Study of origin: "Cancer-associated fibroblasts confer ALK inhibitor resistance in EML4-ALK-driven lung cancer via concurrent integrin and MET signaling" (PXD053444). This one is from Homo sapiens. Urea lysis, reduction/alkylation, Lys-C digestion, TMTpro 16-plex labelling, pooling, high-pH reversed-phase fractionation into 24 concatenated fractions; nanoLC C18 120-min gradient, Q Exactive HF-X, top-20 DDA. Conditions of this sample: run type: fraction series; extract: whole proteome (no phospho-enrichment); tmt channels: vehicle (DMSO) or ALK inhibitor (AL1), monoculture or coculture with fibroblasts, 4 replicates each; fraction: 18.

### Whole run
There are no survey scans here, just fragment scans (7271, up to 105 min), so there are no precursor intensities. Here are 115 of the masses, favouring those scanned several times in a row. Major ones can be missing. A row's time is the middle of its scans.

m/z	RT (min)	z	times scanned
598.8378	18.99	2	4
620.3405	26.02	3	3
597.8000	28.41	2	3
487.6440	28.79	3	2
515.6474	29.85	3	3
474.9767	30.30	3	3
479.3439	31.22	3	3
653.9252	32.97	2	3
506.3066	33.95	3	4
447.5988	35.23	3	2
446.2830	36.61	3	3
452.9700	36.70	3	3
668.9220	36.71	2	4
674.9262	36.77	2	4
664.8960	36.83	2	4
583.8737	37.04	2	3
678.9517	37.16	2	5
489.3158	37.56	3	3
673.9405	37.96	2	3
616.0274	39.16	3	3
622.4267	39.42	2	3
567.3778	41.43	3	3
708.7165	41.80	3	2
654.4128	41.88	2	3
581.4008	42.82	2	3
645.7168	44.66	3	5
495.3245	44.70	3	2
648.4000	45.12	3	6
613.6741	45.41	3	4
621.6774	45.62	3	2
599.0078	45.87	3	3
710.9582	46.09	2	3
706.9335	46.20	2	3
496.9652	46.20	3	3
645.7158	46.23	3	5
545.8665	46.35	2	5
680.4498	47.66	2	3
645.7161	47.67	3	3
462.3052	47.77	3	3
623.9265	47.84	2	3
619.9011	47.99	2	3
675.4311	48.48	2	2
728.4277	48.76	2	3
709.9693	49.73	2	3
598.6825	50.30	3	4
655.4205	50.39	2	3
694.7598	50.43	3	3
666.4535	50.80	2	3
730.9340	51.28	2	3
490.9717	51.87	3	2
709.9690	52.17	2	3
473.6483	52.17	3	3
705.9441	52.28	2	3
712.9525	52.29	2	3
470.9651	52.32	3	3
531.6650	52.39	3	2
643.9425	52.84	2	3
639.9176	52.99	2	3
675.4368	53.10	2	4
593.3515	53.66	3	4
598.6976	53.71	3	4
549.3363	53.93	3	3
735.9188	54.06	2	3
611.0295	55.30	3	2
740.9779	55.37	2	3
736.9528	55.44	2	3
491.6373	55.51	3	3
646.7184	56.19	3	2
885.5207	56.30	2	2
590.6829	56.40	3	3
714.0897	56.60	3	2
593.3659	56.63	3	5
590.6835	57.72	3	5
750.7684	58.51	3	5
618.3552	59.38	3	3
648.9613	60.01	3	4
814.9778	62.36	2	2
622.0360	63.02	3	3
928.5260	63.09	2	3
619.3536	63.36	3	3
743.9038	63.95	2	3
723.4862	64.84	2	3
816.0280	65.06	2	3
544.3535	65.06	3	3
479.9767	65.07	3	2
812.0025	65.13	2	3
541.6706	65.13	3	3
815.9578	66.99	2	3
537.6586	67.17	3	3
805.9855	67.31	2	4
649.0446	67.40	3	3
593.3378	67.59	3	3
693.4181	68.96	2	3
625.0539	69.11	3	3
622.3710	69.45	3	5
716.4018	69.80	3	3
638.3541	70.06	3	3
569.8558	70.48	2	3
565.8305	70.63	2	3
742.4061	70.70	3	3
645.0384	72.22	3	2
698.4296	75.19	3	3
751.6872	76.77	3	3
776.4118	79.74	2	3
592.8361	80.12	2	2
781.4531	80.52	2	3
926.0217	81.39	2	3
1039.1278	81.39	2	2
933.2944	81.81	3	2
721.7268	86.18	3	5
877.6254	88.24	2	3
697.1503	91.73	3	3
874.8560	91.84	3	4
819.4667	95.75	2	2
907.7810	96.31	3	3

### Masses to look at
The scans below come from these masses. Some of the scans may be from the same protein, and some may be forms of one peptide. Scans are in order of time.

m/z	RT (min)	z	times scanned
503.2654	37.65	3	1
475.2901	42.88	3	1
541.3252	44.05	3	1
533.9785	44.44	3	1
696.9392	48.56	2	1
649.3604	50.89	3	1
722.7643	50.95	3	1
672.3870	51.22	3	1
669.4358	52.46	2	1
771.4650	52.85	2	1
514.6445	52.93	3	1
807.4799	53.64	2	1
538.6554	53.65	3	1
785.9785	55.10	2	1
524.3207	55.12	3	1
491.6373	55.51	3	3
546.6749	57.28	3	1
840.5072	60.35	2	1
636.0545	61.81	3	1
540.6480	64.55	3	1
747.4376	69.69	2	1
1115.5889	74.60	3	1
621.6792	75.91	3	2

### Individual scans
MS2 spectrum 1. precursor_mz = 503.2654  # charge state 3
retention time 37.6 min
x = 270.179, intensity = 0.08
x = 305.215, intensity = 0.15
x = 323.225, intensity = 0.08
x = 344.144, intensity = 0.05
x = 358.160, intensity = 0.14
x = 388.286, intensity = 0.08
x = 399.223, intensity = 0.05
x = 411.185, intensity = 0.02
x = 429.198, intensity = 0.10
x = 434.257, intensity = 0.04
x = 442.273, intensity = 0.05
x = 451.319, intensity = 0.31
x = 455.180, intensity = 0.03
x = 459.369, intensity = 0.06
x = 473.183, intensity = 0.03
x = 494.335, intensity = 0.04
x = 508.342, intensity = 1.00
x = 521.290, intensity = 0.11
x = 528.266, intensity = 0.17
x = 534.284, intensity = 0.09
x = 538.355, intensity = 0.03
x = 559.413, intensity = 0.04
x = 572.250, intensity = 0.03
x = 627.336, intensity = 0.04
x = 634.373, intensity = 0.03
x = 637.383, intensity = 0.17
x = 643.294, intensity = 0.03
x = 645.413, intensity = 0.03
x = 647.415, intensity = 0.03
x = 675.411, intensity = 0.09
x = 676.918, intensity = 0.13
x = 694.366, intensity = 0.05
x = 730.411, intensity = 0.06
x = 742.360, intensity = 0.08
Potential peptides:
#1 VAVEEVDEEGK(tmtpro) (confident)
Source protein: Prelamin-A/C (LMNA, P02545)
Assigned peaks: y2 508.342 | y1 451.319 | y3 637.383 | b5 528.266 | intact tag 305.215 | internal VEE 358.160 | internal AVEE 429.198 | b3 270.179 | b7 742.360 | b4 399.223 | internal EVD 344.144 | b6 627.336

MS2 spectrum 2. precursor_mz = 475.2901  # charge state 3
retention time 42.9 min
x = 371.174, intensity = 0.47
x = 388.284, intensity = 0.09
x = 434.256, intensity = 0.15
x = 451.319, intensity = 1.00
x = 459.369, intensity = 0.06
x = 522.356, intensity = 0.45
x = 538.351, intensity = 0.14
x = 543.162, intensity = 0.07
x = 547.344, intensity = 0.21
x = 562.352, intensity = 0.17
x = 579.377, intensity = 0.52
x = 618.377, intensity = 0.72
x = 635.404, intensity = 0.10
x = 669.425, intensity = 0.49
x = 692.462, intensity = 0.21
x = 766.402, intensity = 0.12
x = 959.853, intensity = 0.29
Potential peptides:
#1 (tmtpro)-ELAHFAK(tmtpro) (confident)
Source protein: Ribosomal biogenesis factor (RBIS, Q8N0T1)
Assigned peaks: y1 451.319 | b3 618.377 | y3 669.425 | y2 522.356 | b2 547.344 | b1 434.256

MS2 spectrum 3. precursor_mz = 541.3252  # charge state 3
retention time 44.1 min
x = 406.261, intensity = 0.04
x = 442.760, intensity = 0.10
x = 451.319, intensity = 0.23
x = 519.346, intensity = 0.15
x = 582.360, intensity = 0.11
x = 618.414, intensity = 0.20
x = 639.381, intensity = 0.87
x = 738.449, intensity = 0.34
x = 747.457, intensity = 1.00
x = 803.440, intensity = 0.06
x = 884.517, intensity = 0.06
Potential peptides:
#1 (tmtpro)-TLVEHVGMK(tmtpro) (confident)
Source protein: Pumilio homolog 3 (PUM3, Q15397)
Assigned peaks: b4 747.457 | y3 639.381 | y4 738.449 | y1 451.319 | b3 618.414 | b2 519.346 | y2 582.360 | b5^2+ 442.760 | b5 884.517 | b1 406.261

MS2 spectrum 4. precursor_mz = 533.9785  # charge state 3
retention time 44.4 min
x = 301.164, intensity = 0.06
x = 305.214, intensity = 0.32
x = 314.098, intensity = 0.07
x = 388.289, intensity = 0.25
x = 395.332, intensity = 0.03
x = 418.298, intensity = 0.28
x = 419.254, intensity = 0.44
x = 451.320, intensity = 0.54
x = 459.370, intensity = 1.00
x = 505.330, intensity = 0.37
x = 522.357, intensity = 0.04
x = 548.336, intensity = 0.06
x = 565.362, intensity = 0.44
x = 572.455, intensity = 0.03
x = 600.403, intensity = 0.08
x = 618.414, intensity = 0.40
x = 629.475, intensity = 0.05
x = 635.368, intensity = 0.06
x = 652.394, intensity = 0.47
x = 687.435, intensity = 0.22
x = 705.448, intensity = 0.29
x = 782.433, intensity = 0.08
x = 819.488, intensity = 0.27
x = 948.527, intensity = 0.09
Potential peptides:
#1 (tmtpro)-ISLSNESNK(tmtpro) (confident)
Source protein: Glycogen phosphorylase, liver form (PYGL, P06737)
Assigned peaks: y1 451.320 | y3 652.394 | y2 565.362 | b3 618.414 | b2 505.330 | intact tag 305.214 | b4 705.448 | b1 418.298 | b5 819.488 | b4-H2O 687.435 | b6 948.527 | b3-H2O 600.403 | y3-NH3 635.368 | y2-NH3 548.336

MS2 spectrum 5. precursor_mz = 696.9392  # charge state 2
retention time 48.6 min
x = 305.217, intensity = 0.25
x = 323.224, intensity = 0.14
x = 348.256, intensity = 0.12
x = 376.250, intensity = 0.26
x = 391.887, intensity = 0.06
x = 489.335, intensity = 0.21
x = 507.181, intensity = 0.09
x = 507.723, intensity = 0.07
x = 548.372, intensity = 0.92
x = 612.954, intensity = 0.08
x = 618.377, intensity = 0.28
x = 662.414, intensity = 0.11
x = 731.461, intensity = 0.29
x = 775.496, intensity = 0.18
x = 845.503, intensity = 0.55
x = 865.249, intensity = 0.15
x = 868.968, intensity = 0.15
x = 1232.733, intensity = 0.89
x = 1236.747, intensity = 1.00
Potential peptides:
#1 (tmtpro)-ALELNPK(tmtpro) (possible)
#2 (tmtpro)-AIELNPK(tmtpro) (possible)
Source protein: Protein O-mannosyl-transferase TMTC3 (TMTC3, Q6ZXV5) (or a close relative)
Assigned peaks (best match): y2 548.372 | b5 845.503 | b4 731.461 | b3 618.377 | b1 376.250 | b2 489.335 | y4 775.496 | a1 348.256 | y3 662.414

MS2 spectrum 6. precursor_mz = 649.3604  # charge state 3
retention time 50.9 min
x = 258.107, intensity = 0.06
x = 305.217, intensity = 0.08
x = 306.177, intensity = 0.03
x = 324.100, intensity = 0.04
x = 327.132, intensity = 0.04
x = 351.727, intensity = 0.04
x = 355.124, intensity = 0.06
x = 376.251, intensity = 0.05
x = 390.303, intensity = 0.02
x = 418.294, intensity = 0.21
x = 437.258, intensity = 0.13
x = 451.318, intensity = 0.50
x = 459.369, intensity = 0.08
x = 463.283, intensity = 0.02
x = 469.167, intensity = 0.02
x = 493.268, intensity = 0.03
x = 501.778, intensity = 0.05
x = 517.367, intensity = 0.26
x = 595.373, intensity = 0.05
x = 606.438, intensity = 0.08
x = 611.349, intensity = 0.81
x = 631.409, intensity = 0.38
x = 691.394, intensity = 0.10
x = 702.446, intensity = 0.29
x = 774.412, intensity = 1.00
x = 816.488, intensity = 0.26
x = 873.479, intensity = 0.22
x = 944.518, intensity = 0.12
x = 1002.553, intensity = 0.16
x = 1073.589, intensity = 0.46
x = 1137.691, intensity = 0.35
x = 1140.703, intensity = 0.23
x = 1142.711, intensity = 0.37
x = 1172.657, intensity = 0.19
Potential peptides:
#1 (tmtpro)-LVNANGEAVYC(cam)K(tmtpro) (confident)
Source protein: Catalase (CAT, P04040)
Assigned peaks: y3 774.412 | y2 611.349 | y1 451.318 | b8 1073.589 | b3 631.409 | b4 702.446 | b2 517.367 | b5 816.488 | y4 873.479 | b1 418.294 | b9 1172.657 | b7 1002.553 | y5 944.518 | intact tag 305.217 | internal GEA 258.107 | internal YC(cam) 324.100 | y2^2+ 306.177 | a1 390.303

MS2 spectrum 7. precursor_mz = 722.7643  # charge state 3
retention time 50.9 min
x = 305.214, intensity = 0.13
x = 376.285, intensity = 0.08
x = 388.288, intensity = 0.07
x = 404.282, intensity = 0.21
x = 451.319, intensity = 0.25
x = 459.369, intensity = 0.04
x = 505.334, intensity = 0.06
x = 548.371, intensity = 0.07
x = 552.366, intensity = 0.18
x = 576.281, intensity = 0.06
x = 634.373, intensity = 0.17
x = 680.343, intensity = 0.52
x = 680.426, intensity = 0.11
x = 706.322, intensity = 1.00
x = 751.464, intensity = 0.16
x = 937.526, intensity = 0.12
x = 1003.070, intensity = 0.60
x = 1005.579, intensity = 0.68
Potential peptides:
#1 (tmtpro)-VTENLRVLGEAQTK(tmtpro) (confident)
Source protein: Myb-binding protein 1A (MYBBP1A, Q9BQG0)
Assigned peaks: y1 451.319 | b1 404.282 | y2 552.366 | b3 634.373 | y4 751.464 | intact tag 305.214 | y6 937.526 | y3 680.426 | a1 376.285 | b2 505.334

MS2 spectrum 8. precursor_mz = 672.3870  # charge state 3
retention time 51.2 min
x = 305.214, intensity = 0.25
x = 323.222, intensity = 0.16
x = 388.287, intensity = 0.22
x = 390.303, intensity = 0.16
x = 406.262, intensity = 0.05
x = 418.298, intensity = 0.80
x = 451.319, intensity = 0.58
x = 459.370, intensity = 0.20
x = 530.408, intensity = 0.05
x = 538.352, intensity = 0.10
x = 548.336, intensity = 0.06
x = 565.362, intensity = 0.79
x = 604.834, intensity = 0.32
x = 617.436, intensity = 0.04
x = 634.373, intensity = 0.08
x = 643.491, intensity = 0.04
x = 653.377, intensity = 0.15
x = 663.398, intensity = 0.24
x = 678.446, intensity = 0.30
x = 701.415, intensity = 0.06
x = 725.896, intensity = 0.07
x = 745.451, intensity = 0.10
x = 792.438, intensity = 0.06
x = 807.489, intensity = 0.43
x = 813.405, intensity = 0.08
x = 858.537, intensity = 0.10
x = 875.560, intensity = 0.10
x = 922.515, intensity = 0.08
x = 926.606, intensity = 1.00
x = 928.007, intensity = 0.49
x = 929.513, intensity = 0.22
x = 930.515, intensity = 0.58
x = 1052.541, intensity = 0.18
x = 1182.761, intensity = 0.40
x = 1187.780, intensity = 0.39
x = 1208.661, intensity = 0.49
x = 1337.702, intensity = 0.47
Potential peptides:
#1 (tmtpro)-TRSLISMDEINK(tmtpro) (confident)
Source protein: Translin-associated protein X (TSNAX, Q99598)
Assigned peaks: y2 565.362 | y1 451.319 | b8 1208.661 | b9 1337.702 | y4 807.489 | b8^2+ 604.834 | y3 678.446 | intact tag 305.214 | b4-NH3 745.451 | b5-NH3 858.537 | b5 875.560 | y5 922.515 | b10^2+ 725.896 | y2-NH3 548.336 | b1 406.262

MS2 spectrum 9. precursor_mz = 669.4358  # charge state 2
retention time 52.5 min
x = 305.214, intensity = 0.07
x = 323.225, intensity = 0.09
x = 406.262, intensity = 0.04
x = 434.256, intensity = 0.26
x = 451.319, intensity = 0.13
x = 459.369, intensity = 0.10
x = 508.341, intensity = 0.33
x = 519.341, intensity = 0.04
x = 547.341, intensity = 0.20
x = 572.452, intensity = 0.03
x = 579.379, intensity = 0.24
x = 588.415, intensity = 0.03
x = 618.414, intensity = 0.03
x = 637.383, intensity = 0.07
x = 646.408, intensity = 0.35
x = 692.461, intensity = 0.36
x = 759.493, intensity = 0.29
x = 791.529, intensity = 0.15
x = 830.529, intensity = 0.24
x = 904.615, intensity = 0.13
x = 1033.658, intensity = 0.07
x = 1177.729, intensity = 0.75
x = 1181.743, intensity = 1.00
Potential peptides:
#1 (tmtpro)-ELVLAGK(tmtpro) (confident)
Source protein: Dynactin subunit 4 (DCTN4, Q9UJW0)
Assigned peaks: y4 692.461 | b3 646.408 | y2 508.341 | b4 759.493 | b1 434.256 | b5 830.529 | y3 579.379 | b2 547.341 | y5 791.529 | y6 904.615 | y1 451.319 | intact tag 305.214 | a2 519.341 | a1 406.262 | a3 618.414

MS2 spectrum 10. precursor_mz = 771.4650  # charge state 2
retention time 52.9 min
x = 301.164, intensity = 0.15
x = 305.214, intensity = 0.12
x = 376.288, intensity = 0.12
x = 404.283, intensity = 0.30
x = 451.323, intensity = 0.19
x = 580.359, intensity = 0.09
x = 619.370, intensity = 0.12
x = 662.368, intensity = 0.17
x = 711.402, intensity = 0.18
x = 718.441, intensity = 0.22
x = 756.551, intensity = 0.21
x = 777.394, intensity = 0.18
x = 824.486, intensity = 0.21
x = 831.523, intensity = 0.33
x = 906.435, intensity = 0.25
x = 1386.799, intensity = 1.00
Potential peptides:
#1 (tmtpro)-VSQVIMEK(tmtpro) (confident)
Source protein: PC4 and SFRS1-interacting protein (PSIP1, O75475)
Assigned peaks: b5 831.523 | b1 404.283 | b4 718.441 | y4 824.486 | y1 451.323 | y3 711.402 | b3 619.370 | a1 376.288 | intact tag 305.214 | y2 580.359

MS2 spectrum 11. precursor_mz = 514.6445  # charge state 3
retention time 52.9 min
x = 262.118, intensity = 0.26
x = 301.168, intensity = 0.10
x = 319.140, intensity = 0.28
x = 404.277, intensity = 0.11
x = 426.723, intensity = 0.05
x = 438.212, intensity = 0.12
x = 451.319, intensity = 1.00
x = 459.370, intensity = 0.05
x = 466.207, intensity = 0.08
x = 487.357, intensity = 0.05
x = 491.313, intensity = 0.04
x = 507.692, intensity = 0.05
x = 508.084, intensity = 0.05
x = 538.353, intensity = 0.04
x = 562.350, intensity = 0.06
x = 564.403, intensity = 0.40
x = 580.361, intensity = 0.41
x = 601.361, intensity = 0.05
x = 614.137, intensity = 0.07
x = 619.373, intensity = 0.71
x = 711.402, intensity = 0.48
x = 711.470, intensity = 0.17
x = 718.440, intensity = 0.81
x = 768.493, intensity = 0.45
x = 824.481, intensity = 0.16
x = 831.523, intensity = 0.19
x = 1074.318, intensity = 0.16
The same neutral mass as scan 10, in a different charge state and at about the same time. The peaks in common include that scan's b1, b3, b4, b5, y1, y2, y3 and y4.
Potential peptides:
#1 (tmtpro)-VSQVIMEK(tmtpro) (confident)
Source protein: PC4 and SFRS1-interacting protein (PSIP1, O75475)
Assigned peaks: y1 451.319 | b4 718.440 | b3 619.373 | y3 711.402 | y2 580.361 | b5 831.523 | y4 824.481 | b1 404.277 | y2-H2O 562.350 | b3-H2O 601.361 | b2 491.313

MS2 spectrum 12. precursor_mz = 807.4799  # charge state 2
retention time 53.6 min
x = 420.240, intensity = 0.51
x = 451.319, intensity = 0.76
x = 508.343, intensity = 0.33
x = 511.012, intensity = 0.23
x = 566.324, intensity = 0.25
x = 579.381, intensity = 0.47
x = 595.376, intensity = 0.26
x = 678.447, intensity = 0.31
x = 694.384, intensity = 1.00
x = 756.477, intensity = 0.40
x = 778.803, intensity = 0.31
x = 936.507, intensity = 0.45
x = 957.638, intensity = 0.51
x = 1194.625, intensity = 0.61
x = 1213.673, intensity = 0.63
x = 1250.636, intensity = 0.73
Potential peptides:
#1 (tmtpro)-NFQIEVQK(tmtpro) (confident)
Source protein: Tyrosine-protein kinase JAK1 (JAK1, P23458)
Assigned peaks: b3 694.384 | y1 451.319 | y2 579.381 | b5 936.507 | y3 678.447 | b2 566.324

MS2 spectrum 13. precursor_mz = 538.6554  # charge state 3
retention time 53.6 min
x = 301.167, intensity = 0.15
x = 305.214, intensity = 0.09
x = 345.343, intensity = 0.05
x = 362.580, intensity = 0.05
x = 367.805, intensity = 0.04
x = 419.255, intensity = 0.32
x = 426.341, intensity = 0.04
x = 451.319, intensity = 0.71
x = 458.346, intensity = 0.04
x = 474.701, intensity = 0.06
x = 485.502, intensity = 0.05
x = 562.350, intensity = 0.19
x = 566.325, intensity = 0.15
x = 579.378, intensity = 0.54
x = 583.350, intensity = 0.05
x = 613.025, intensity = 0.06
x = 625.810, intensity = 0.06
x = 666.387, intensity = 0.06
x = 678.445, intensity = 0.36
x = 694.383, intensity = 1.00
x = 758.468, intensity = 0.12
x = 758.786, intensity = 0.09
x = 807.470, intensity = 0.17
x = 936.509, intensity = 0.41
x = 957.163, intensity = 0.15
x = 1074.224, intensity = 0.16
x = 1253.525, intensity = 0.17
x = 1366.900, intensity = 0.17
The same neutral mass as scan 12, at another charge and at about the same time. The peaks in common include that scan's b2, b3, b5, y1, y2 and y3.
Potential peptides:
#1 (tmtpro)-NFQIEVQK(tmtpro) (confident)
Source protein: Tyrosine-protein kinase JAK1 (JAK1, P23458)
Assigned peaks: b3 694.383 | y1 451.319 | y2 579.378 | b5 936.509 | y3 678.445 | b1 419.255 | y2-NH3 562.350 | b4 807.470 | b2 566.325 | intact tag 305.214 | a3 666.387

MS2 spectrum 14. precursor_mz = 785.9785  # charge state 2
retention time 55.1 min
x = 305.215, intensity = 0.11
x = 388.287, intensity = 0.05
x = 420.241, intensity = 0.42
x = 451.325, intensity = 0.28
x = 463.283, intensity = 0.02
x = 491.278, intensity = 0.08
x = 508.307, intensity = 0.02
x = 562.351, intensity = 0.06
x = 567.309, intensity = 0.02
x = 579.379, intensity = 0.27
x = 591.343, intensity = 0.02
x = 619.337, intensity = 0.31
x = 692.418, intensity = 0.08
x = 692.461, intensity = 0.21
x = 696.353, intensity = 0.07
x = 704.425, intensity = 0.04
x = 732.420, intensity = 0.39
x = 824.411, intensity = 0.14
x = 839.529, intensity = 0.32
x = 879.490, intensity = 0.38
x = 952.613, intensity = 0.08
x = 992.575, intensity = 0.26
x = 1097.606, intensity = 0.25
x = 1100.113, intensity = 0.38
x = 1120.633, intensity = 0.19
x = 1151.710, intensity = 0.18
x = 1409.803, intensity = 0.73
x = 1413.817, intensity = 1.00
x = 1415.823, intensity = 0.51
Potential peptides:
#1 (tmtpro)-DAQIFIQK(tmtpro) (possible)
#2 (tmtpro)-DAQLFIQK(tmtpro) (possible)
Source protein: Catalase (CAT, P04040)
Assigned peaks (best match): b1 420.241 | b4 732.420 | b5 879.490 | y4 839.529 | b3 619.337 | y1 451.325 | y2 579.379 | b6 992.575 | y3 692.461 | b7 1120.633 | y7 1151.710 | intact tag 305.215 | y5 952.613 | b2 491.278 | y2-NH3 562.351 | a4 704.425 | a3 591.343 | a2 463.283

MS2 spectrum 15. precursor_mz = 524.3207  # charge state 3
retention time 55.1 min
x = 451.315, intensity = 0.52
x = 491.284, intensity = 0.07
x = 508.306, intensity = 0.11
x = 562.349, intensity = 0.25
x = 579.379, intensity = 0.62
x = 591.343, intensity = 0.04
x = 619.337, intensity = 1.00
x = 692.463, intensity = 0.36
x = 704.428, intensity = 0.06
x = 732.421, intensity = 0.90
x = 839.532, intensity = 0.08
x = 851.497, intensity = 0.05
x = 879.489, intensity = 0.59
Potential peptides:
#1 (tmtpro)-DAQIFIQK(tmtpro) (possible)
#2 (tmtpro)-DAQLFIQK(tmtpro) (possible)
Source protein: Catalase (CAT, P04040)
Assigned peaks (best match): b3 619.337 | b4 732.421 | y2 579.379 | b5 879.489 | y3 692.463 | y2-NH3 562.349 | y4 839.532 | b2 491.284 | a4 704.428 | a5 851.497 | a3 591.343

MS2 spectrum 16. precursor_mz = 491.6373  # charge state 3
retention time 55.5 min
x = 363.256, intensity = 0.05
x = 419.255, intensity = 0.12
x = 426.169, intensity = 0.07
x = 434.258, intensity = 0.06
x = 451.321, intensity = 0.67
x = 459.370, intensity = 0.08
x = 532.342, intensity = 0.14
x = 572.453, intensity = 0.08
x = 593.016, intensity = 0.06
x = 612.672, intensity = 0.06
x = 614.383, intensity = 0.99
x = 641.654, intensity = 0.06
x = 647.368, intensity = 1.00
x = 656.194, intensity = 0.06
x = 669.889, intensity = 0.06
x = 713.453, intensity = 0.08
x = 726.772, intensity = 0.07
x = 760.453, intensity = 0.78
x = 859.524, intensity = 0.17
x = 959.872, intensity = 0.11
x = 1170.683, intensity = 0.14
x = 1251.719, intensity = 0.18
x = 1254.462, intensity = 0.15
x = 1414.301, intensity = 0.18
Potential peptides:
#1 (tmtpro)-NIDLVYK(tmtpro) (confident)
Source protein: Cytoplasmic dynein 1 light intermediate chain 1 (DYNC1LI1, Q9Y6G9)
Assigned peaks: b3 647.368 | y2 614.383 | b4 760.453 | y1 451.321 | b5 859.524 | b2 532.342 | b1 419.255 | y3 713.453

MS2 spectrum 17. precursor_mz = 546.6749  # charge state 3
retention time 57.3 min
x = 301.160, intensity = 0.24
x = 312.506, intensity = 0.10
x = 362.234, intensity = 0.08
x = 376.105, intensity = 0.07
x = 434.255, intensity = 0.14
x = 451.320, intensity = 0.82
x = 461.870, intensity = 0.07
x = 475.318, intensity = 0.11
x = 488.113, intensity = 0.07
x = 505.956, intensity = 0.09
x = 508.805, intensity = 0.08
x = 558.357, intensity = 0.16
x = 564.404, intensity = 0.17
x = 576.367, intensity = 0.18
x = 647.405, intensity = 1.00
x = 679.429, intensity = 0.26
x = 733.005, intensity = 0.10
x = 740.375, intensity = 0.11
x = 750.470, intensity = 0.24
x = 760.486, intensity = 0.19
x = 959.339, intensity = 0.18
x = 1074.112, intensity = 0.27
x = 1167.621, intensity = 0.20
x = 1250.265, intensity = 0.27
Potential peptides:
#1 (tmtpro)-GITALQADIK(tmtpro) (confident)
Source protein: Polyribonucleotide nucleotidyltransferase 1, mitochondrial (PNPT1, Q8TCS8)
Assigned peaks: b4 647.405 | y1 451.320 | y3 679.429 | y4 750.470 | b5 760.486 | b3 576.367 | y2 564.404 | b3-H2O 558.357 | b2 475.318 | b1 362.234

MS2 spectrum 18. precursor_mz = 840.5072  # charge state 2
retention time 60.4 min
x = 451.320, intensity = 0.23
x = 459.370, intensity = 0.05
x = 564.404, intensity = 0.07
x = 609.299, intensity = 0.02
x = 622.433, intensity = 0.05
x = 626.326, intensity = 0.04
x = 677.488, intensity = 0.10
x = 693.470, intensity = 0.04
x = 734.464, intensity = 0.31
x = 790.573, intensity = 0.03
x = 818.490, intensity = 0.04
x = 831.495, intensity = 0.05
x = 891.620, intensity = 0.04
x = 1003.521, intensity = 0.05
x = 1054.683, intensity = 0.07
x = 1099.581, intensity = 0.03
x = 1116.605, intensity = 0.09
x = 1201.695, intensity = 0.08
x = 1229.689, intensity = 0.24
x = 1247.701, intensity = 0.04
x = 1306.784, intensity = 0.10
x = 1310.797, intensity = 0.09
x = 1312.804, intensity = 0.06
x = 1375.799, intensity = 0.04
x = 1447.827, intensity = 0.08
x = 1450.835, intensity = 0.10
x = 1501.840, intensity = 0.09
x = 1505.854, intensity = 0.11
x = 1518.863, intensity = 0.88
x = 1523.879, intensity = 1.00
Potential peptides: no confident match

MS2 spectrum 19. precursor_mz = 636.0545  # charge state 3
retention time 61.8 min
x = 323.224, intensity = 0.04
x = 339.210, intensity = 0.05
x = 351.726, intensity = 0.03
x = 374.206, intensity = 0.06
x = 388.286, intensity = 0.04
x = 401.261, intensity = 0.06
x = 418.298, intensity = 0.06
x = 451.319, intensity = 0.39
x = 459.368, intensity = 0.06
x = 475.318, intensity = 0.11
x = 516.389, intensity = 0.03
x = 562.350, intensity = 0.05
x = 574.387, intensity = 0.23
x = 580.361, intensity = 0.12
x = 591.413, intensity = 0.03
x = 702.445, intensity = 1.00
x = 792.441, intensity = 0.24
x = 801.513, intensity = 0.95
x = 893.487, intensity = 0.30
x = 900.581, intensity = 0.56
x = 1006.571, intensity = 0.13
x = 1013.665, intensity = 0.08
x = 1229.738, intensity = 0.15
Potential peptides:
#1 (tmtpro)-LGVQVVITDPEK(tmtpro) (confident)
Source protein: T-complex protein 1 subunit alpha (TCP1, P17987)
Assigned peaks: b4 702.445 | b5 801.513 | b6 900.581 | y1 451.319 | y5 893.487 | y4 792.441 | b3 574.387 | b9 1229.738 | y6 1006.571 | y2 580.361 | b2 475.318 | b7 1013.665 | b1 418.298 | y3^2+ 339.210 | y2-H2O 562.350

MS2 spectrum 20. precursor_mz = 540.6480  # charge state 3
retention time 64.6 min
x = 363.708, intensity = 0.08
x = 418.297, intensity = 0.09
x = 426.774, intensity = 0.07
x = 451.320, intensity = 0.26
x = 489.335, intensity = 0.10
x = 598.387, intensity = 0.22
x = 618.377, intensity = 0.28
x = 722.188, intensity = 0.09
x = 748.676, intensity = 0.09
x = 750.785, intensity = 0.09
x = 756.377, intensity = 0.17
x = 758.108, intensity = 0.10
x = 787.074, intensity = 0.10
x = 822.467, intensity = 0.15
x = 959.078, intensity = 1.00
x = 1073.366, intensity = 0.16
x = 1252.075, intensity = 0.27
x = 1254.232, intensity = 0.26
Potential peptides:
#1 (tmtpro)-LAEFGAEFK(tmtpro) (probable)
Source protein: Bis(monoacylglycero)phosphate synthase CLN5 (CLN5, O75503)
Assigned peaks: b3 618.377 | y1 451.320 | y2 598.387 | b5 822.467 | b2 489.335 | b1 418.297

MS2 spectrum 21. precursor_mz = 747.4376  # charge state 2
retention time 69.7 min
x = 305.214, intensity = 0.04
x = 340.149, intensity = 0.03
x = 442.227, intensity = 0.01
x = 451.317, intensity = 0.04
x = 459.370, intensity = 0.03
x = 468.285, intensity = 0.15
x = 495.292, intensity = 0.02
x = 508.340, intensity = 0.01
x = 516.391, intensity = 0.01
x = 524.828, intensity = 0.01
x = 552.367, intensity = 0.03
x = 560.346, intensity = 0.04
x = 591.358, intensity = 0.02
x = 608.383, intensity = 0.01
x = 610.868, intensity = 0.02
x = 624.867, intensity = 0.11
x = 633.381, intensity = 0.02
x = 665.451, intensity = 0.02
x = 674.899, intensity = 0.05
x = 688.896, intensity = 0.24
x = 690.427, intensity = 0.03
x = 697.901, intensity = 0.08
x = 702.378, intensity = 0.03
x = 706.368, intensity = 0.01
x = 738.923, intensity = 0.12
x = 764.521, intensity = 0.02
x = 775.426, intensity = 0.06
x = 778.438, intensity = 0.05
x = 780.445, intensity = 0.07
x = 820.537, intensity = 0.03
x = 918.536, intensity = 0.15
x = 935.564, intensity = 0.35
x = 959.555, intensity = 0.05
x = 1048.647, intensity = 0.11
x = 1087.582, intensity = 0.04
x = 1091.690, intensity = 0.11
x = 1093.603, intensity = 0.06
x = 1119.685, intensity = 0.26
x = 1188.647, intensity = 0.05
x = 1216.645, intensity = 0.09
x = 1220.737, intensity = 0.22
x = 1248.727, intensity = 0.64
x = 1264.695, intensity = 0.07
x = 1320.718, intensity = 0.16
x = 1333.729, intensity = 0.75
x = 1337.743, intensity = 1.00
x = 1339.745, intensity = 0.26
Potential peptides:
#1 (tmtpro)-FRVLDLAEQV (confident)
Source protein: Splicing factor 45 (RBM17, Q96I25)
Assigned peaks: b8 1248.727 | b5 935.564 | b7 1119.685 | b9^2+ 688.896 | a8 1220.737 | b5-NH3 918.536 | b5^2+ 468.285 | precursor-NH3^2+ 738.923 | a7 1091.690 | b8^2+ 624.867 | b6 1048.647 | b7^2+ 560.346 | intact tag 305.214 | b3-NH3 690.427 | b4 820.537 | b2-NH3 591.358 | b2 608.383 | internal LAEQ 442.227 | b6^2+ 524.828

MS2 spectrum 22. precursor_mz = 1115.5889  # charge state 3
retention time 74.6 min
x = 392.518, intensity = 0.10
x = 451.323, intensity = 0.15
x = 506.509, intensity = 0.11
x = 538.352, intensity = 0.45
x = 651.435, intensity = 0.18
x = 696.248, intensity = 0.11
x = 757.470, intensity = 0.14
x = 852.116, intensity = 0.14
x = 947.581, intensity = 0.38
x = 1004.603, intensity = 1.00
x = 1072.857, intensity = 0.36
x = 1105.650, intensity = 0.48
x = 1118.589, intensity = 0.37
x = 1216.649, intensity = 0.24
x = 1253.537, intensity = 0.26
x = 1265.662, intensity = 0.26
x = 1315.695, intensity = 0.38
Potential peptides:
#1 (tmtpro)-QGAAC(cam)NVLFVNSVDMESLTGPQAISK(tmtpro) (probable)
Source protein: Tensin-1 (TNS1, Q9HBL0)
Assigned peaks: y7 1004.603 | y8 1105.650 | y2 538.352 | y6 947.581 | b8 1118.589 | b9 1265.662 | y3 651.435 | y1 451.323

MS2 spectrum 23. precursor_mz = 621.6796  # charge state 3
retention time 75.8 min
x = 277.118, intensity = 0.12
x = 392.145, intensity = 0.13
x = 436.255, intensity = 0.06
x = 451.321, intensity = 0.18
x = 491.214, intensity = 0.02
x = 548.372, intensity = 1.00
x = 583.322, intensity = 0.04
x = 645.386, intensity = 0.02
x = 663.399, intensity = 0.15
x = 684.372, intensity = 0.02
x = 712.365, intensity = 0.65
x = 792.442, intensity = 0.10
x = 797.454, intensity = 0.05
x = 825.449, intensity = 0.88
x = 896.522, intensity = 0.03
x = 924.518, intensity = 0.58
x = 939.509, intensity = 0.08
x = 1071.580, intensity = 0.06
Potential peptides:
#1 (tmtpro)-MFEIVFEDPK(tmtpro) (confident)
Source protein: Bifunctional glutamate/proline--tRNA ligase (EPRS1, P07814)
Assigned peaks: y2 548.372 | b4 825.449 | b3 712.365 | b5 924.518 | y1 451.321 | y3 663.399 | internal FED 392.145 | internal FE 277.118 | y4 792.442 | y5 939.509 | b1 436.255 | b6 1071.580 | a4 797.454 | b2 583.322 | a5 896.522 | internal VFED 491.214 | a3 684.372 | y3-H2O 645.386

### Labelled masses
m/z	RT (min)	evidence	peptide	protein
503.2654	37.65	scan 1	VAVEEVDEEGK(tmtpro)	LMNA
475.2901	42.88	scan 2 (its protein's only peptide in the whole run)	(tmtpro)-ELAHFAK(tmtpro)	RBIS (rests on one peptide)
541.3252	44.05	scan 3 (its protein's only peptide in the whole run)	(tmtpro)-TLVEHVGMK(tmtpro)	PUM3 (rests on one peptide)
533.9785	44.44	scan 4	(tmtpro)-ISLSNESNK(tmtpro)	PYGL
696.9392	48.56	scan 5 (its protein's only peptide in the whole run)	(tmtpro)-ALELNPK(tmtpro) (I or L uncertain)	TMTC3 (or a close relative) (rests on one peptide)
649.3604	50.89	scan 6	(tmtpro)-LVNANGEAVYC(cam)K(tmtpro)	CAT
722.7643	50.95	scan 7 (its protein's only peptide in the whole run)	(tmtpro)-VTENLRVLGEAQTK(tmtpro)	MYBBP1A (rests on one peptide)
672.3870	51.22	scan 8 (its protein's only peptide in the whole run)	(tmtpro)-TRSLISMDEINK(tmtpro)	TSNAX (rests on one peptide)
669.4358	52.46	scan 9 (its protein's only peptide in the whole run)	(tmtpro)-ELVLAGK(tmtpro)	DCTN4 (rests on one peptide)
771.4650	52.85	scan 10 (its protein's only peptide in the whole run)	(tmtpro)-VSQVIMEK(tmtpro)	PSIP1 (rests on one peptide)
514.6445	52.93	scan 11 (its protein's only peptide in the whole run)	(tmtpro)-VSQVIMEK(tmtpro)	PSIP1 (rests on one peptide)
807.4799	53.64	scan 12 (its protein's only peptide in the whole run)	(tmtpro)-NFQIEVQK(tmtpro)	JAK1 (rests on one peptide)
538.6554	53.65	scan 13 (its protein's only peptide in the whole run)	(tmtpro)-NFQIEVQK(tmtpro)	JAK1 (rests on one peptide)
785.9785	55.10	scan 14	(tmtpro)-DAQIFIQK(tmtpro) (I or L uncertain)	CAT
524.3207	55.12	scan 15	(tmtpro)-DAQIFIQK(tmtpro) (I or L uncertain)	CAT
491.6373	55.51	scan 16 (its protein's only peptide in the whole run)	(tmtpro)-NIDLVYK(tmtpro)	DYNC1LI1 (rests on one peptide)
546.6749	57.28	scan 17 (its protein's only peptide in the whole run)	(tmtpro)-GITALQADIK(tmtpro)	PNPT1 (rests on one peptide)
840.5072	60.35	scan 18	unassigned	-
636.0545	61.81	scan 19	(tmtpro)-LGVQVVITDPEK(tmtpro)	TCP1
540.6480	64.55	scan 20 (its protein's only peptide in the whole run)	(tmtpro)-LAEFGAEFK(tmtpro)	CLN5 (rests on one peptide)
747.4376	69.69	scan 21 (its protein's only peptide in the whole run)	(tmtpro)-FRVLDLAEQV	RBM17 (rests on one peptide)
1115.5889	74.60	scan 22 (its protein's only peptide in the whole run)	(tmtpro)-QGAAC(cam)NVLFVNSVDMESLTGPQAISK(tmtpro)	TNS1 (rests on one peptide)
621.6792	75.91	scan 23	(tmtpro)-MFEIVFEDPK(tmtpro)	EPRS1

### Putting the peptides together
- Scans 6, 14 and 15: 2 peptides of Catalase (CAT, P04040). These scans cover residues 222-233 and 469-476 of its 527 residues.